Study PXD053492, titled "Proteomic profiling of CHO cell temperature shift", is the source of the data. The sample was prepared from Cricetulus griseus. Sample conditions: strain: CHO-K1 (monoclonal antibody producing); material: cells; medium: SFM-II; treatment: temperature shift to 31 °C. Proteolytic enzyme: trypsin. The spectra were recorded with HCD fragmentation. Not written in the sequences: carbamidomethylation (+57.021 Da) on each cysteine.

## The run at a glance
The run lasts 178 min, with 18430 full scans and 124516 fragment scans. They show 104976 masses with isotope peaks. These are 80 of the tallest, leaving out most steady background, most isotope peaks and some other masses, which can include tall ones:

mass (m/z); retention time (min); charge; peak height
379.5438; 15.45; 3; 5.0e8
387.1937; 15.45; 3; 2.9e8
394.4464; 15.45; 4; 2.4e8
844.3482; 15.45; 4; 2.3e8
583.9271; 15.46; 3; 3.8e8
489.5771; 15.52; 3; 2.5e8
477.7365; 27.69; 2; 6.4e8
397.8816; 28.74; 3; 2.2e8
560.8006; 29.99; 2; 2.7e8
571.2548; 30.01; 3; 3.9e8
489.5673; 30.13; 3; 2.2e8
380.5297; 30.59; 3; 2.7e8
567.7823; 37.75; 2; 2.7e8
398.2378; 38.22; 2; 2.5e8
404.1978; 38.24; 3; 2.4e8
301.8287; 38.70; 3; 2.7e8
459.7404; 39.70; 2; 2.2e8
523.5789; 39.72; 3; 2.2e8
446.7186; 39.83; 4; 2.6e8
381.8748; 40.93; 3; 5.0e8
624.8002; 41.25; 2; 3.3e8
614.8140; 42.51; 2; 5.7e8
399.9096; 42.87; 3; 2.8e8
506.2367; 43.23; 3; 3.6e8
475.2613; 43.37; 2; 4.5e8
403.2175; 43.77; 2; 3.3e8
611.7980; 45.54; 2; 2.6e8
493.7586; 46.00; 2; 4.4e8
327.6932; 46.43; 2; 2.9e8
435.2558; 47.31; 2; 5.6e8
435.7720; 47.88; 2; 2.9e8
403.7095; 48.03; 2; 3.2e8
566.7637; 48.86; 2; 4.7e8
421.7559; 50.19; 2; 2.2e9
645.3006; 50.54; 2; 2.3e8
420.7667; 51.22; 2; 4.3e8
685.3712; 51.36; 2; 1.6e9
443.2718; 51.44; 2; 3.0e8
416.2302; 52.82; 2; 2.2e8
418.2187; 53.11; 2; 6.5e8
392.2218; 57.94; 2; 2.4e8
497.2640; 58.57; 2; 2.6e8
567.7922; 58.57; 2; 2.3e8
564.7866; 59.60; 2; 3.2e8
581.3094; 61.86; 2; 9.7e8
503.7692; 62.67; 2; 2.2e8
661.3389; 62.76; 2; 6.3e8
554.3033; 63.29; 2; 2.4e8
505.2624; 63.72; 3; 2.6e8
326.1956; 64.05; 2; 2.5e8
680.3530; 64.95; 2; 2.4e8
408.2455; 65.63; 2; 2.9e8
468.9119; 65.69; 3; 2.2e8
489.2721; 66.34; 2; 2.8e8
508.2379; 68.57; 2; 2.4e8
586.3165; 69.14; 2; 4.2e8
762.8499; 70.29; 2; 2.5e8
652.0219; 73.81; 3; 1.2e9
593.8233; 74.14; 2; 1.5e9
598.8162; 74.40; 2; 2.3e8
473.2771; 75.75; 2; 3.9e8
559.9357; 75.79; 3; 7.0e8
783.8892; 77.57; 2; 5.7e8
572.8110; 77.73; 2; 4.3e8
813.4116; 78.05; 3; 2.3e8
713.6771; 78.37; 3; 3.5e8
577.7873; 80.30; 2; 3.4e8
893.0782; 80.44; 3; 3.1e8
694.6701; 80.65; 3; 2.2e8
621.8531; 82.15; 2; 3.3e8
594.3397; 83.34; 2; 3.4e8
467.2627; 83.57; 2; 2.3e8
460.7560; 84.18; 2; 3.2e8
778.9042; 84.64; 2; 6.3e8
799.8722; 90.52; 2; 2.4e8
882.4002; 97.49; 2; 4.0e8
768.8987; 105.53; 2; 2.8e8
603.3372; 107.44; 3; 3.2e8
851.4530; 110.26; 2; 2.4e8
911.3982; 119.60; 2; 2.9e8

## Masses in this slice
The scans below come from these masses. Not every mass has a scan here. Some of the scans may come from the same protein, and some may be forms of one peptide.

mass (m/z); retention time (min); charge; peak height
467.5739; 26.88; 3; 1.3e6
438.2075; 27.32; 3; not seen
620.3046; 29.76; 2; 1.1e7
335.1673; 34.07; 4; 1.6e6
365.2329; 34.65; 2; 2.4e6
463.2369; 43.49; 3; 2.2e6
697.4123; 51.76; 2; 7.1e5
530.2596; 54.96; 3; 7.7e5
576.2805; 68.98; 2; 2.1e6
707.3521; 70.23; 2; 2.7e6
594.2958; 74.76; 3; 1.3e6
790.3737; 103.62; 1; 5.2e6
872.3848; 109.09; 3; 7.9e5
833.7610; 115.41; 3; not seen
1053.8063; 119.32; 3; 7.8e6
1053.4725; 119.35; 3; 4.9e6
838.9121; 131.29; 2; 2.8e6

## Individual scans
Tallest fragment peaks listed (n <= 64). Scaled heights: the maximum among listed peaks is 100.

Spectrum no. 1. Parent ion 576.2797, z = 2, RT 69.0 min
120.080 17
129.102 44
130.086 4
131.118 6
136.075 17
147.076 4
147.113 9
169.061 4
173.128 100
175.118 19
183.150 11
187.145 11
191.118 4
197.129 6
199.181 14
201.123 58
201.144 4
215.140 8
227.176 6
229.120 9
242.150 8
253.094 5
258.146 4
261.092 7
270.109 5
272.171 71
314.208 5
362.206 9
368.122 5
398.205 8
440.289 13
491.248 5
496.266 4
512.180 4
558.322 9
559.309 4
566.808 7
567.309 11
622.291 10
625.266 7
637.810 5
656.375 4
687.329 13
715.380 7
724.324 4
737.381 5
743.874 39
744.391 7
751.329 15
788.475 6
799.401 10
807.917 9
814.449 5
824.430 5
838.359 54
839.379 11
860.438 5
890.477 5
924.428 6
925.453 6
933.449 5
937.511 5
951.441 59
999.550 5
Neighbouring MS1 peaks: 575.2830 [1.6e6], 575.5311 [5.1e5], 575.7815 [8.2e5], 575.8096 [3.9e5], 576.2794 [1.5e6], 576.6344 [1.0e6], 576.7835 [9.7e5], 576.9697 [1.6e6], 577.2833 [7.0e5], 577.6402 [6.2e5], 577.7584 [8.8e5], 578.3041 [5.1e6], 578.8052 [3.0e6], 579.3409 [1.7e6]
Peaks accounted for: 147.113 = y1 +K, 362.206 = y3 +SQ, 491.248 = y4 +E, 622.291 = y5 +M, 751.329 = y6 +E, 838.359 = y7 +S, 951.441 = y8 +L, 201.123 = b2 +SI, 314.208 = b3 +L, 129.102 = y1-H2O, 130.086 = y1-NH3, 258.146 = y2-NH3, 933.449 = y8-H2O, 173.128 = a2
ID: SILSEMESQK
Reliability: high, 99%
Runners-up: none close

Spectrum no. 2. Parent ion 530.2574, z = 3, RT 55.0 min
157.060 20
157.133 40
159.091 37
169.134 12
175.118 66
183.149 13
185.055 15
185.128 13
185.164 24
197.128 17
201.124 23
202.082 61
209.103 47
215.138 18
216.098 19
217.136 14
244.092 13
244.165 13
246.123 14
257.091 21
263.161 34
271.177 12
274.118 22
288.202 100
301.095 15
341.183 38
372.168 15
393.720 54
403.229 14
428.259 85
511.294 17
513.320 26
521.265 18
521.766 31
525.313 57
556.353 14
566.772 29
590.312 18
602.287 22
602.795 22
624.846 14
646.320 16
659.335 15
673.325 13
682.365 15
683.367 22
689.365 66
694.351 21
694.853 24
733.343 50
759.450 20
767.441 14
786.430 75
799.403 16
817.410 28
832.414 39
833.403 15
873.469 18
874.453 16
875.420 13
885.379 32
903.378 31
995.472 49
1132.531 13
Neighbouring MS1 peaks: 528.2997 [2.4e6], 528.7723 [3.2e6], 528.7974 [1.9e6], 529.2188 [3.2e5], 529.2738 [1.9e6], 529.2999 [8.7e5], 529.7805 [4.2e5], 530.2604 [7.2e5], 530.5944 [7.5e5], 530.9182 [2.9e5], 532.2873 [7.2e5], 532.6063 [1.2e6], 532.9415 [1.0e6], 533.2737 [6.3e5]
Peaks accounted for: 175.118 = y1 +R, 288.202 = y2 +L, 403.229 = y3 +D, 646.320 = y5 +NE, 733.343 = y6 +S, 832.414 = y7 +V, 995.472 = y8 +Y, 1132.531 = y9 +H, 566.772 = y9^2, 602.287 = y10^2 +A, 694.351 = y12^2 +AI, 202.082 = b2 +SN, 271.177 = y2-NH3, 185.055 = b2-NH3, 372.168 = int AHY, 694.853 = y12^2+i
ID: SNAIAHYVSNEDLR
Reliability: high, 99%
Runners-up: none close

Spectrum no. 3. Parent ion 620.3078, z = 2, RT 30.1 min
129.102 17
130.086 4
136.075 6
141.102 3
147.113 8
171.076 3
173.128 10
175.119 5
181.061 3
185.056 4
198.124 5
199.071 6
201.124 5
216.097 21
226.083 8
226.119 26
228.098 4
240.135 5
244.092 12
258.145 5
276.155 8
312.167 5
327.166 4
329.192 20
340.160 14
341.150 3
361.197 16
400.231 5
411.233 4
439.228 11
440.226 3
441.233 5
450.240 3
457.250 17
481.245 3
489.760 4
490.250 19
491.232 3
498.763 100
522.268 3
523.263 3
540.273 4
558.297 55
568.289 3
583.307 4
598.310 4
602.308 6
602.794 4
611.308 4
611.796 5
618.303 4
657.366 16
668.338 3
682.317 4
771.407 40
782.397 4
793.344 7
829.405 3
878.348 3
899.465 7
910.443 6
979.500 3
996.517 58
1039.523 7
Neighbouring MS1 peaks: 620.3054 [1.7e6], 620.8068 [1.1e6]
Peaks accounted for: 175.119 = y1 +R, 329.192 = y3 +PG, 400.231 = y4 +A, 457.250 = y5 +G, 558.297 = y6 +T, 657.366 = y7 +V, 771.407 = y8 +N, 899.465 = y9 +Q, 450.240 = y9^2, 996.517 = y10 +P, 498.763 = y10^2, 244.092 = b2 +NE, 341.150 = b3 +P, 682.317 = b6 +QNV, 312.167 = y3-NH3, 440.226 = y5-NH3, 441.233 = y9-H2O^2, 979.500 = y10-NH3, 489.760 = y10-H2O^2, 490.250 = y10-NH3^2, 226.083 = b2-H2O, 216.097 = a2, 611.308 = precursor-H2O^2, 611.796 = precursor-NH3^2, 173.128 = int VT-CO, 198.124 = int PQ-CO, 201.124 = int VT, 226.119 = int PQ, 240.135 = int VTG-H2O, 258.145 = int VTG, 327.166 = int TGAP, 340.160 = int PQN, 439.228 = int PQNV, 540.273 = int PQNVT
ID: NEPQNVTGAPGR
Reliability: high, 99%
Runners-up: none close

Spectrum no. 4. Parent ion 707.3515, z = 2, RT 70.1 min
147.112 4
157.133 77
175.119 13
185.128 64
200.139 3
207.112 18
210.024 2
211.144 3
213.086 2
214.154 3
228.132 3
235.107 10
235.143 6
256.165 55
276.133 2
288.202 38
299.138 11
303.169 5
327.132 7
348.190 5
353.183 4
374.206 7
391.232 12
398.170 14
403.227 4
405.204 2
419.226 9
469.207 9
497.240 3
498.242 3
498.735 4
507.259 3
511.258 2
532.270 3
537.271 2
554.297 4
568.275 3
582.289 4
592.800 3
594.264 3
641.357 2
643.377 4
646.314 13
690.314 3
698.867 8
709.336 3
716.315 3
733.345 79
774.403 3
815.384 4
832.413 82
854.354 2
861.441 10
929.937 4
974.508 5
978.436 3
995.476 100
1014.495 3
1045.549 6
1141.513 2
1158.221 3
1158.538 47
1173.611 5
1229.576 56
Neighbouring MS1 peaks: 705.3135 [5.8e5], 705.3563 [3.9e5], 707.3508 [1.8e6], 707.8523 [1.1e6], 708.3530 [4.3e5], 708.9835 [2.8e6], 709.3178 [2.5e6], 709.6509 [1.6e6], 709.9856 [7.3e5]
Peaks accounted for: 175.119 = y1 +R, 288.202 = y2 +L, 403.227 = y3 +D, 532.270 = y4 +E, 646.314 = y5 +N, 733.345 = y6 +S, 832.413 = y7 +V, 995.476 = y8 +Y, 498.242 = y8^2, 1158.538 = y9 +Y, 1229.576 = y10 +A, 185.128 = b2 +AI, 256.165 = b3 +A, 419.226 = b4 +Y, 582.289 = b5 +Y, 716.315 = y6-NH3, 815.384 = y7-NH3, 1141.513 = y9-NH3, 157.133 = a2, 391.232 = a4, 554.297 = a5, 207.112 = int AY-CO, 235.107 = int AY, 299.138 = int YY-CO, 327.132 = int YY, 348.190 = int IAY, 398.170 = int AYY, 497.240 = int AYYV
ID: AIAYYVSNEDLR
Reliability: high, 99%
Runners-up: none close

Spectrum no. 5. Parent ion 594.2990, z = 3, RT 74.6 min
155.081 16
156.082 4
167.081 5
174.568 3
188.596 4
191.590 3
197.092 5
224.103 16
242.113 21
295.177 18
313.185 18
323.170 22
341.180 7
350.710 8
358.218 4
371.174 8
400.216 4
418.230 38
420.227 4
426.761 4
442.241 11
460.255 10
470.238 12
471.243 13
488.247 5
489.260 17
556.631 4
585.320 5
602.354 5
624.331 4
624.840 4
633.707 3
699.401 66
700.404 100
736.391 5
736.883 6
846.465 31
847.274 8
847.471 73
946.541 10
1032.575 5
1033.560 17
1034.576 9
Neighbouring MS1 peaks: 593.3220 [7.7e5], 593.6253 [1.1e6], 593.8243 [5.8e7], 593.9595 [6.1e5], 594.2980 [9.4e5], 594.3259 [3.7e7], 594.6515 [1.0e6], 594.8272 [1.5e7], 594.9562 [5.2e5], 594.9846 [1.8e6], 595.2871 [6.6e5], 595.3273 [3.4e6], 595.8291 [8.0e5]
Peaks accounted for: no assignments
ID: unidentified

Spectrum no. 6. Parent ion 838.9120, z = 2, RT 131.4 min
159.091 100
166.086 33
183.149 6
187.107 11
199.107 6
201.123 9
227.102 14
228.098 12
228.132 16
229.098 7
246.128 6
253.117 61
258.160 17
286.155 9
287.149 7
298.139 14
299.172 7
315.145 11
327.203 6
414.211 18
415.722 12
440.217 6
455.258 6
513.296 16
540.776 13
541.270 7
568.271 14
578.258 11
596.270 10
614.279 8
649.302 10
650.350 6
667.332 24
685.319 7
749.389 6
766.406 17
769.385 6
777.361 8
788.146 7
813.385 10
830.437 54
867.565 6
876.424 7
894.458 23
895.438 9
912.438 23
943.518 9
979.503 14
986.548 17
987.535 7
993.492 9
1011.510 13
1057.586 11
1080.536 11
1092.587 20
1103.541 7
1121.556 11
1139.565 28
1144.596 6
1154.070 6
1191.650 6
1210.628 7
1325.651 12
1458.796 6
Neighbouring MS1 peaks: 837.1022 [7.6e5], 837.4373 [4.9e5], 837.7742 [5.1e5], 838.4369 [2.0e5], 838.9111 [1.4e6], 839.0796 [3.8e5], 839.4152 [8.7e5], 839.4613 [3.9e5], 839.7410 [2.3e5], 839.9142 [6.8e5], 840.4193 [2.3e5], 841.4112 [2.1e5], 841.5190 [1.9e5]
Peaks accounted for: 166.086 = y1 +F, 253.117 = y2 +S, 614.279 = b7, 685.319 = b8 +A, 813.385 = b9 +Q, 912.438 = b10 +V, 1011.510 = b11 +V, 1139.565 = b12 +Q, 1325.651 = b13 +W, 649.302 = y5-NH3, 228.098 = b3-H2O, 596.270 = b7-H2O, 993.492 = b11-H2O, 1121.556 = b12-H2O, 298.139 = int PEA, 299.172 = int AQV, 327.203 = int QVV, 414.211 = int VQW, 440.217 = int PEAAA, 455.258 = int QVVQ, 568.271 = int PEAAAQ, 159.091 = W immonium
ID: GSTPEAAAQVVQWVSF
Reliability: high, 99%
Runners-up: none close

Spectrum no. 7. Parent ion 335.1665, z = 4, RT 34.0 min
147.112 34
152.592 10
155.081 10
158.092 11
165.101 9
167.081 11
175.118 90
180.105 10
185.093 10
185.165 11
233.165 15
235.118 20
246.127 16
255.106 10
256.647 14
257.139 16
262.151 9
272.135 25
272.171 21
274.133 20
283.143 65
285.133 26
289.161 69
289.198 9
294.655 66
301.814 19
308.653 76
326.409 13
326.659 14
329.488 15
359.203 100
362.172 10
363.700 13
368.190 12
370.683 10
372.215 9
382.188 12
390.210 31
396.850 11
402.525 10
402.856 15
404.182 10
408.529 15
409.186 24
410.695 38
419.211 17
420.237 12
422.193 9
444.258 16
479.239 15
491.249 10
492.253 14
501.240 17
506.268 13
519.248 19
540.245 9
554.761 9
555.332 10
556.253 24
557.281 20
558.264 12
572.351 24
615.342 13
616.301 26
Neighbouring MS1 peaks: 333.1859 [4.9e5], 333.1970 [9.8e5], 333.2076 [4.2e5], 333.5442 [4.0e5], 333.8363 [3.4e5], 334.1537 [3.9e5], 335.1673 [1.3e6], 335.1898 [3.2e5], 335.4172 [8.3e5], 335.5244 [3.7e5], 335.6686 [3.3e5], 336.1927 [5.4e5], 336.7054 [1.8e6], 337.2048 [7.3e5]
Peaks accounted for: 175.118 = y1 +R, 289.161 = y2 +N, 390.210 = y3 +T, 479.239 = b4, 616.301 = b5 +H, 308.653 = b5^2, 382.188 = b6^2 +F, 410.695 = b7^2 +G, 274.133 = b7^3, 158.092 = y1-NH3, 272.135 = y2-NH3, 501.240 = y4-NH3, 557.281 = y5-H2O, 558.264 = y5-NH3, 422.193 = int HFH, 519.248 = int PHFH
ID: PPHFHFGQTNR
Reliability: high, 99%
Runners-up: none close

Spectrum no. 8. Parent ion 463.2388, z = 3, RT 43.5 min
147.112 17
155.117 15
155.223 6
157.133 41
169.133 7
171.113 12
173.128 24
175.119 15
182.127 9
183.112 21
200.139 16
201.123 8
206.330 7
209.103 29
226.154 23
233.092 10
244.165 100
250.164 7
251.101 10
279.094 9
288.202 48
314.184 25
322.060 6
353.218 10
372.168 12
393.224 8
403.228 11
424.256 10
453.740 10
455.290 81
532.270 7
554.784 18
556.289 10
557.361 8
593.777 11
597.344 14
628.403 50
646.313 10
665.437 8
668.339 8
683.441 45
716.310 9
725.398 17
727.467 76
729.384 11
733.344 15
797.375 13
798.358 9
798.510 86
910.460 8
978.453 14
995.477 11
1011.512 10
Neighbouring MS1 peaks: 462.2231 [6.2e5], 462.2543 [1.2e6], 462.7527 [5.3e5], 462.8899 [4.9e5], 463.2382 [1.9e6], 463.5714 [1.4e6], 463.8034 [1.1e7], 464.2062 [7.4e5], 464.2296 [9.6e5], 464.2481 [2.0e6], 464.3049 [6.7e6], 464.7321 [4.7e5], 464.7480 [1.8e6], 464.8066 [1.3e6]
Compared with scan 2, the neutral mass is about 201.06 Da lighter. The peaks in common include scan 2's y1, y2, y3, y5, y6 and y8.
Peaks accounted for: 175.119 = y1 +R, 288.202 = y2 +L, 403.228 = y3 +D, 532.270 = y4 +E, 646.313 = y5 +N, 733.344 = y6 +S, 995.477 = y8 +YV, 393.224 = b4, 556.289 = b5 +Y, 716.310 = y6-NH3, 978.453 = y8-NH3, 593.777 = y10-NH3^2, 157.133 = a2
ID: AIAHYVSNEDLR
Reliability: fairly high, 90%
Runners-up: none close

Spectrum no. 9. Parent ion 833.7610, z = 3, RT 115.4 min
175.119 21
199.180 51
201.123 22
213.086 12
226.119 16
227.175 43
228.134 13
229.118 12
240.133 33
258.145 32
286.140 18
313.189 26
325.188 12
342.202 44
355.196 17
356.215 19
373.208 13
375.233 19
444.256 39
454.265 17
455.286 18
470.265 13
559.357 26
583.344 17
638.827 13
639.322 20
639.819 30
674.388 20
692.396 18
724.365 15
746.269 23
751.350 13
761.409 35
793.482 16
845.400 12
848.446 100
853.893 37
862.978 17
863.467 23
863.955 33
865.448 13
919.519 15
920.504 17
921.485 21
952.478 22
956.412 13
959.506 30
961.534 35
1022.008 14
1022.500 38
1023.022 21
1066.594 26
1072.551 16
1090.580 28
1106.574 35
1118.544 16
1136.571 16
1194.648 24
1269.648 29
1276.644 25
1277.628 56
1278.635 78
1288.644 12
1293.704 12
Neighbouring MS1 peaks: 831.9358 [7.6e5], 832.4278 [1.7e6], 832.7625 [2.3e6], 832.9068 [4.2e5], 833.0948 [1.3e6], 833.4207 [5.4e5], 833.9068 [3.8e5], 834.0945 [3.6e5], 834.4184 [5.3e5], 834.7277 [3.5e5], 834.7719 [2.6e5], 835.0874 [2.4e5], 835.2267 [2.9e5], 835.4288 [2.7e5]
Peaks accounted for: 175.119 = y1 +R, 375.233 = y3 +TV, 559.357 = y5 +AL, 674.388 = y6 +D, 761.409 = y7 +S, 848.446 = y8 +S, 961.534 = y9 +I, 1090.580 = y10 +E, 853.893 = y15^2, 229.118 = b2 +LD, 342.202 = b3 +I, 455.286 = b4 +I, 583.344 = b5 +Q, 793.482 = b7 +PL, 1072.551 = y10-H2O, 201.123 = a2, 746.269 = int PETCEE
ID: LDIIQPLPETCEEISSDALTVR
Reliability: high, 99%
Runners-up: none close

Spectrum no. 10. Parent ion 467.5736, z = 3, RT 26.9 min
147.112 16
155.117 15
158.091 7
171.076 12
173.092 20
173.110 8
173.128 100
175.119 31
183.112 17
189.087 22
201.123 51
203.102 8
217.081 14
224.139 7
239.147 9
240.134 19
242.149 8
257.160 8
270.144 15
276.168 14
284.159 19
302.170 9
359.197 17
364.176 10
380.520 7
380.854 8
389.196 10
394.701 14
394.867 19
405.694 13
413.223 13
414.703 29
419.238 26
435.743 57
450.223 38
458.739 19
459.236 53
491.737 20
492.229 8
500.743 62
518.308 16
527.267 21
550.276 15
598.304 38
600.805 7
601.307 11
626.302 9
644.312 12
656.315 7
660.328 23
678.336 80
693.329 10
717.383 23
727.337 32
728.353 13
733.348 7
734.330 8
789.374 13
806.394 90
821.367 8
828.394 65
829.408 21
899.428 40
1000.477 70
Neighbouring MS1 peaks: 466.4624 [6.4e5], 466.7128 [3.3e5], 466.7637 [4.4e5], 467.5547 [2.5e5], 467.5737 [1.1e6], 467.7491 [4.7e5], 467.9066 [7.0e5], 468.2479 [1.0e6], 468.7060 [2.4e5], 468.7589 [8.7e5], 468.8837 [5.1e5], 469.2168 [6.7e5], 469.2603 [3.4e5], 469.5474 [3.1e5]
Peaks accounted for: 175.119 = y1 +R, 276.168 = y2 +T, 413.223 = y3 +H, 527.267 = y4 +N, 598.304 = y5 +A, 727.337 = y6 +E, 364.176 = y6^2, 828.394 = y7 +T, 414.703 = y7^2, 899.428 = y8 +A, 450.223 = y8^2, 1000.477 = y9 +T, 500.743 = y9^2, 550.276 = y10^2 +V, 600.805 = y11^2 +T, 644.312 = y12^2 +S, 201.123 = b2 +LS, 302.170 = b3 +T, 158.091 = y1-NH3, 405.694 = y7-H2O^2, 491.737 = y9-H2O^2, 492.229 = y9-NH3^2, 183.112 = b2-H2O, 284.159 = b3-H2O, 173.128 = a2, 171.076 = int ST-H2O, 173.092 = int TA, 189.087 = int ST, 601.307 = y11^2+i
ID: LSTVTATEANHTR
Reliability: high, 99%
Runners-up: none close
Probably co-isolated: KQCVPFR, charge 2, m/z 467.75; its peaks: 257.160 = b2, 419.238 = y3, 518.308 = y4, 678.336 = y5, 806.394 = y6

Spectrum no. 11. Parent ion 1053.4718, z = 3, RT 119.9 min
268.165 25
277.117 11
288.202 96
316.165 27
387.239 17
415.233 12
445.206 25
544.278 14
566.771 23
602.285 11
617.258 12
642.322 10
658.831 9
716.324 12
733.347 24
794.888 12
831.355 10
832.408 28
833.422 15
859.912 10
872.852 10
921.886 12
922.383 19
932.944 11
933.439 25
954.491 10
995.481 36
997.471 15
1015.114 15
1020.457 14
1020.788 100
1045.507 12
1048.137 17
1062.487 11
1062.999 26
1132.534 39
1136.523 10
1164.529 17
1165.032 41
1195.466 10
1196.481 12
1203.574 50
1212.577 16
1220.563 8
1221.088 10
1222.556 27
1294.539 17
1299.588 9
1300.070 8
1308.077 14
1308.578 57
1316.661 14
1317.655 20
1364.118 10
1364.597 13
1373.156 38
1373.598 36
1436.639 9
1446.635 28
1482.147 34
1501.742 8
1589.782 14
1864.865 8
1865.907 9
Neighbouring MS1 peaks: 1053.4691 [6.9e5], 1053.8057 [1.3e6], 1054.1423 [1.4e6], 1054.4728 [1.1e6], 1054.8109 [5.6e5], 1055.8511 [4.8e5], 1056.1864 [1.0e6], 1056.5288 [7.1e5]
Against scan 2, this peptide measures about 1569.64 Da heavier. Recurring here: that scan's y2, y6, y7, y8, y9, y9^2 and y10^2.
Peaks accounted for: 288.202 = y2 +LR, 733.347 = y6, 832.408 = y7 +V, 995.481 = y8 +Y, 1132.534 = y9 +H, 566.771 = y9^2, 1203.574 = y10 +A, 602.285 = y10^2, 1316.661 = y11 +I, 658.831 = y11^2, 1501.742 = y13 +NA, 794.888 = y14^2 +S, 1864.865 = y16 +FE, 932.944 = y16^2, 1062.487 = y18^2 +CV, 1164.529 = y20^2 +GF, 1308.077 = y23^2 +GDD, 1020.457 = y27^3, 268.165 = b3 +VPA, 415.233 = b4 +F, 544.278 = b5 +E, 716.324 = b7 +GD, 831.355 = b8 +D, 1195.466 = b11 +GFC, 1294.539 = b12 +V, 387.239 = a4, 316.165 = int PAF, 445.206 = int PAFE, 617.258 = int PAFEGD, 1165.032 = y20^2+i, 1317.655 = y11+i
ID: VPAFEGDDGFCVFESNAIAHYVSNEDLR
Reliability: high, 99%
Runners-up: none close

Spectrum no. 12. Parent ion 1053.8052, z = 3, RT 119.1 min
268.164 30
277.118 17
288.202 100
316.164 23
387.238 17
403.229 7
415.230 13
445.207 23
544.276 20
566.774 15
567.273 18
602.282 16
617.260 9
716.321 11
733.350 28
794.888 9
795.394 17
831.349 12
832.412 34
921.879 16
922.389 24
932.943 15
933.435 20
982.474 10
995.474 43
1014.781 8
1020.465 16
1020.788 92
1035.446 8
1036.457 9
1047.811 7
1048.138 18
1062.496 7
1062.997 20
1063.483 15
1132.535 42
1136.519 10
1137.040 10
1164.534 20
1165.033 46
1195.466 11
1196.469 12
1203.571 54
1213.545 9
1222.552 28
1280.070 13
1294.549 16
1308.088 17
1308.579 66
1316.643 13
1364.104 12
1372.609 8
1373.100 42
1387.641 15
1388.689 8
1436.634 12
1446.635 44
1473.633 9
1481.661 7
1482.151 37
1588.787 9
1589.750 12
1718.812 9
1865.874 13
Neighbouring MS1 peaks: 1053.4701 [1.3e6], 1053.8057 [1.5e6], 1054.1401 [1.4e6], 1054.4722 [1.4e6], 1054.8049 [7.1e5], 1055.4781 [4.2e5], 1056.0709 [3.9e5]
Against scan 11, this peptide measures about 1.00 Da heavier. Recurring here: scan 11's y6, y7, y8, y9, y9^2, y10, y10^2 and y11. Moved by the same mass, divided by the ion's charge: scan 11's y14^2 to 795.394, y16 to 1865.874, y16^2 to 933.435, y18^2 to 1062.997, y20^2 to 1165.033.
Peaks accounted for: 288.202 = y2 +LR, 403.229 = y3 +D, 733.350 = y6 +SNE, 832.412 = y7 +V, 995.474 = y8 +Y, 1132.535 = y9 +H, 566.774 = y9^2, 1203.571 = y10 +A, 602.282 = y10^2, 1316.643 = y11 +I, 1589.750 = y14 +SN[Deamidated]A, 795.394 = y14^2, 1718.812 = y15 +E, 1865.874 = y16 +F, 933.435 = y16^2, 1062.997 = y18^2 +CV, 1136.519 = y19^2 +F, 1165.033 = y20^2 +G, 1222.552 = y21^2 +D, 1280.070 = y22^2 +D, 1308.579 = y23^2 +G, 1373.100 = y24^2 +E, 1446.635 = y25^2 +F, 1482.151 = y26^2 +A, 1020.788 = y27^3 +P, 268.164 = b3 +VPA, 415.230 = b4 +F, 544.276 = b5 +E, 716.321 = b7 +GD, 831.349 = b8 +D, 1035.446 = b10 +GF, 1195.466 = b11 +C, 1294.549 = b12 +V, 1436.634 = b26^2, 1213.545 = y21-H2O^2, 1364.104 = y24-H2O^2, 1473.633 = y26-NH3^2, 387.238 = a4, 1047.811 = precursor-H2O^3, 1048.138 = precursor-NH3^3, 277.118 = int FE, 316.164 = int PAF, 445.207 = int PAFE, 617.260 = int PAFEGD, 567.273 = y9^2+i, 1036.457 = b10+i, 1196.469 = b11+i
ID: VPAFEGDDGFCVFESN[Deamidated]AIAHYVSNEDLR
Reliability: medium, 75%
Runners-up: none close

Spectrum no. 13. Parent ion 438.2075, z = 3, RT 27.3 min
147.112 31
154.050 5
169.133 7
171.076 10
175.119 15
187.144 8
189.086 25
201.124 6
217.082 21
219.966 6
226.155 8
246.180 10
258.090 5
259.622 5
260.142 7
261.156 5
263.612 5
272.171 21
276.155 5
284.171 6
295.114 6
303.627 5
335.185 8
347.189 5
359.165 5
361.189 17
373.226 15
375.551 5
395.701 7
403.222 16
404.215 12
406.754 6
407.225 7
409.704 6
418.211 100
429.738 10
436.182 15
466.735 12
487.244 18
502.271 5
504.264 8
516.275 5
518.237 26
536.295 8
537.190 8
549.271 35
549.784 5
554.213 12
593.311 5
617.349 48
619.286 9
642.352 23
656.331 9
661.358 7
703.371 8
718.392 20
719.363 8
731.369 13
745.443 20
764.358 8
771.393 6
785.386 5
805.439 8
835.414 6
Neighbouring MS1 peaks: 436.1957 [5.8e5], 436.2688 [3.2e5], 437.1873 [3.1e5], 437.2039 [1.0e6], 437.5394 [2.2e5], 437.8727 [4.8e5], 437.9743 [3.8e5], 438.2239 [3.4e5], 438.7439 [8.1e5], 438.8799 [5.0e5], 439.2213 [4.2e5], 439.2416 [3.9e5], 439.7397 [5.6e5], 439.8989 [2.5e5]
Peaks accounted for: 147.112 = y1 +K, 276.155 = y2 +E, 436.182 = y3 +C, 549.271 = y4 +I, 554.213 = b4, 764.358 = b6 +PL, 537.190 = b4-NH3
ID: QHCQPLICEK
Reliability: fairly high, 90%
Runners-up: none close
Probably co-isolated: RELHGQNPVVTPCNK, charge 4, m/z 437.97; its peaks: 261.156 = y2, 518.237 = y4, 536.295 = b4, 593.311 = b5, 619.286 = y5, 835.414 = b7

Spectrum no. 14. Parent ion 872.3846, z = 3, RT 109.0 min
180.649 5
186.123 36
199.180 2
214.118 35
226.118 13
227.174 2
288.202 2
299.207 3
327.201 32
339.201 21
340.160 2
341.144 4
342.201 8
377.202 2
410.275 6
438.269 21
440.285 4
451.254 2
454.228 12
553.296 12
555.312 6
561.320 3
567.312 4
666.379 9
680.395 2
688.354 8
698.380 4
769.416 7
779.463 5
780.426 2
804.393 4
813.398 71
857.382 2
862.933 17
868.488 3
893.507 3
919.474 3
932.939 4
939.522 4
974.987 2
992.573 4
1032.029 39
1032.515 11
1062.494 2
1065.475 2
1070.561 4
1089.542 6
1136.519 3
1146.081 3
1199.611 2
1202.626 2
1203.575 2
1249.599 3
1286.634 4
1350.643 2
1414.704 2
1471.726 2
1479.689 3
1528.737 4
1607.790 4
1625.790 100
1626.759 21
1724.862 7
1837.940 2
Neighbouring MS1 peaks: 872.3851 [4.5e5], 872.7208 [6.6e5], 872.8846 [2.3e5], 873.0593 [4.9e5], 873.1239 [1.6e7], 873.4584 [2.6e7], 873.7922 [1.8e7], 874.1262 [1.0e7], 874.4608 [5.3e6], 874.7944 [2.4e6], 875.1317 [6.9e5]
Peaks accounted for: 288.202 = y2 +LR, 1203.575 = y10, 932.939 = y16^2, 1062.494 = y18^2 +CV
ID: GDDGFCVFESNAIAHYVSNEDLR
Reliability: low, 40%
Runners-up: none close

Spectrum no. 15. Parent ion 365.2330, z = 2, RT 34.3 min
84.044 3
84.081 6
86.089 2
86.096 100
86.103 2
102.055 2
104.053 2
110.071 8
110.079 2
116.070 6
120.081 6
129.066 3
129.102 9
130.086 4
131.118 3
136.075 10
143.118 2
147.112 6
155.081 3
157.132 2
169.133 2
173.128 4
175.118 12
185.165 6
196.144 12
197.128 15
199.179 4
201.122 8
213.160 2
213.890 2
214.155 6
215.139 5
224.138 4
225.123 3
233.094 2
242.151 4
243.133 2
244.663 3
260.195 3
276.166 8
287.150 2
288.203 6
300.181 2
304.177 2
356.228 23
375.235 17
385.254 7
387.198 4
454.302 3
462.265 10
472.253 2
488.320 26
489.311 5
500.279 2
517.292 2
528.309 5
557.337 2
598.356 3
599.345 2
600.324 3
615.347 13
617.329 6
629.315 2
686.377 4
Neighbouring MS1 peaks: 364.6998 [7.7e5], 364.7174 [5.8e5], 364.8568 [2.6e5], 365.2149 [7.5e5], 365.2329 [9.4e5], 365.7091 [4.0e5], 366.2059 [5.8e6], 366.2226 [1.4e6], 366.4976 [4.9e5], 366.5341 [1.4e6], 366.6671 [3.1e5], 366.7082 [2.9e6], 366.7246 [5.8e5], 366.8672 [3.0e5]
Peaks accounted for: 175.118 = y1 +R, 276.166 = y2 +T, 375.235 = y3 +V, 488.320 = y4 +L, 244.663 = y4^2, 129.066 = b2 +AG, 242.151 = b3 +I, 454.302 = b5 +LV, 224.138 = b3-H2O, 214.155 = a3, 356.228 = precursor-H2O^2, 173.128 = int VT-CO, 185.165 = int LV-CO, 201.122 = int VT, 213.160 = int LV, 86.096 = L/I immonium
ID: AGILVTR
Reliability: fairly high, 95%
Runners-up: none close

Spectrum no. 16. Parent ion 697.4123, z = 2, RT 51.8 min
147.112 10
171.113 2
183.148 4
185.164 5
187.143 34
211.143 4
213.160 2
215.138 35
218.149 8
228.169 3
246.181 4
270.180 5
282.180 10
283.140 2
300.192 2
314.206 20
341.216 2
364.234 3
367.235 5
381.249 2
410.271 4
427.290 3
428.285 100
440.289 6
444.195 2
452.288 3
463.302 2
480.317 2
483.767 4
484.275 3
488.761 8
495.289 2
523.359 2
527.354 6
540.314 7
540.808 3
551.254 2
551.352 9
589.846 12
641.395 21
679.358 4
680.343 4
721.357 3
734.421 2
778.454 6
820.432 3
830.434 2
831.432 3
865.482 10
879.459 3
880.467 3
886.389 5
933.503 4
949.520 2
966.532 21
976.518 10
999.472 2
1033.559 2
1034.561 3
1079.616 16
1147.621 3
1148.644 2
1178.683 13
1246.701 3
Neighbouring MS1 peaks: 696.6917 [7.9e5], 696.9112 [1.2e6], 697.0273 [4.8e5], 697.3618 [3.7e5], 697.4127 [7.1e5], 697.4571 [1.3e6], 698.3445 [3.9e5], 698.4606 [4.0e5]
Peaks accounted for: no assignments
ID: unidentified
Some peaks fit a peptide that may have been co-isolated: TIVITSHPGQIVK, charge 2, m/z 696.91; its peaks: 147.112 = y1, 215.138 = b2, 246.181 = y2, 314.206 = b3, 427.290 = b4, 641.395 = y6, 778.454 = y7, 966.532 = y9, 1034.561 = b10, 1079.616 = y10, 1178.683 = y11

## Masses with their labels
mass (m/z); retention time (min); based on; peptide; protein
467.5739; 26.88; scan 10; LSTVTATEANHTR; Nop14
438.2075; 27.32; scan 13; QHCQPLICEK; Nop14
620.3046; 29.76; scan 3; NEPQNVTGAPGR; Rab5c
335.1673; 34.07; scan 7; PPHFHFGQTNR; Eef1g
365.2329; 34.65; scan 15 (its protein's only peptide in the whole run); AGILVTR; Fbxo36 (rests on one peptide)
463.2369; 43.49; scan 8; AIAHYVSNEDLR; Eef1g
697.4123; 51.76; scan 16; unknown; -
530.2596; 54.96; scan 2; SNAIAHYVSNEDLR; Eef1g
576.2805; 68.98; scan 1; SILSEMESQK; Nop14
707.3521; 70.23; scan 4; AIAYYVSNEDLR; a variant or close relative of Eef1g
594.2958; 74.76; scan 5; unknown; -
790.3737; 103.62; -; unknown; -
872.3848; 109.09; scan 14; GDDGFCVFESNAIAHYVSNEDLR (only a guess); Eef1g, if the peptide is right
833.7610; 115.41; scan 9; LDIIQPLPETCEEISSDALTVR; Vps41
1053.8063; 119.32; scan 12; VPAFEGDDGFCVFESN[Deamidated]AIAHYVSNEDLR (uncertain); Eef1g, if the peptide is right
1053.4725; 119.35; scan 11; VPAFEGDDGFCVFESNAIAHYVSNEDLR; Eef1g
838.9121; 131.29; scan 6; GSTPEAAAQVVQWVSF; Eef1g

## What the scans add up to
- Scans 1, 10 and 13: 3 peptides of Nucleolar protein 14 (Nop14, A0A9J7EZJ4). These scans cover residues 678-690 and 744-763 of its 863 residues.
- Scans 2, 4, 6, 7, 8 and 11: 6 peptides of Elongation factor 1-gamma (Eef1g, A0A9J7JHW4) or of its close relatives. Scans 12 and 14 may belong here too.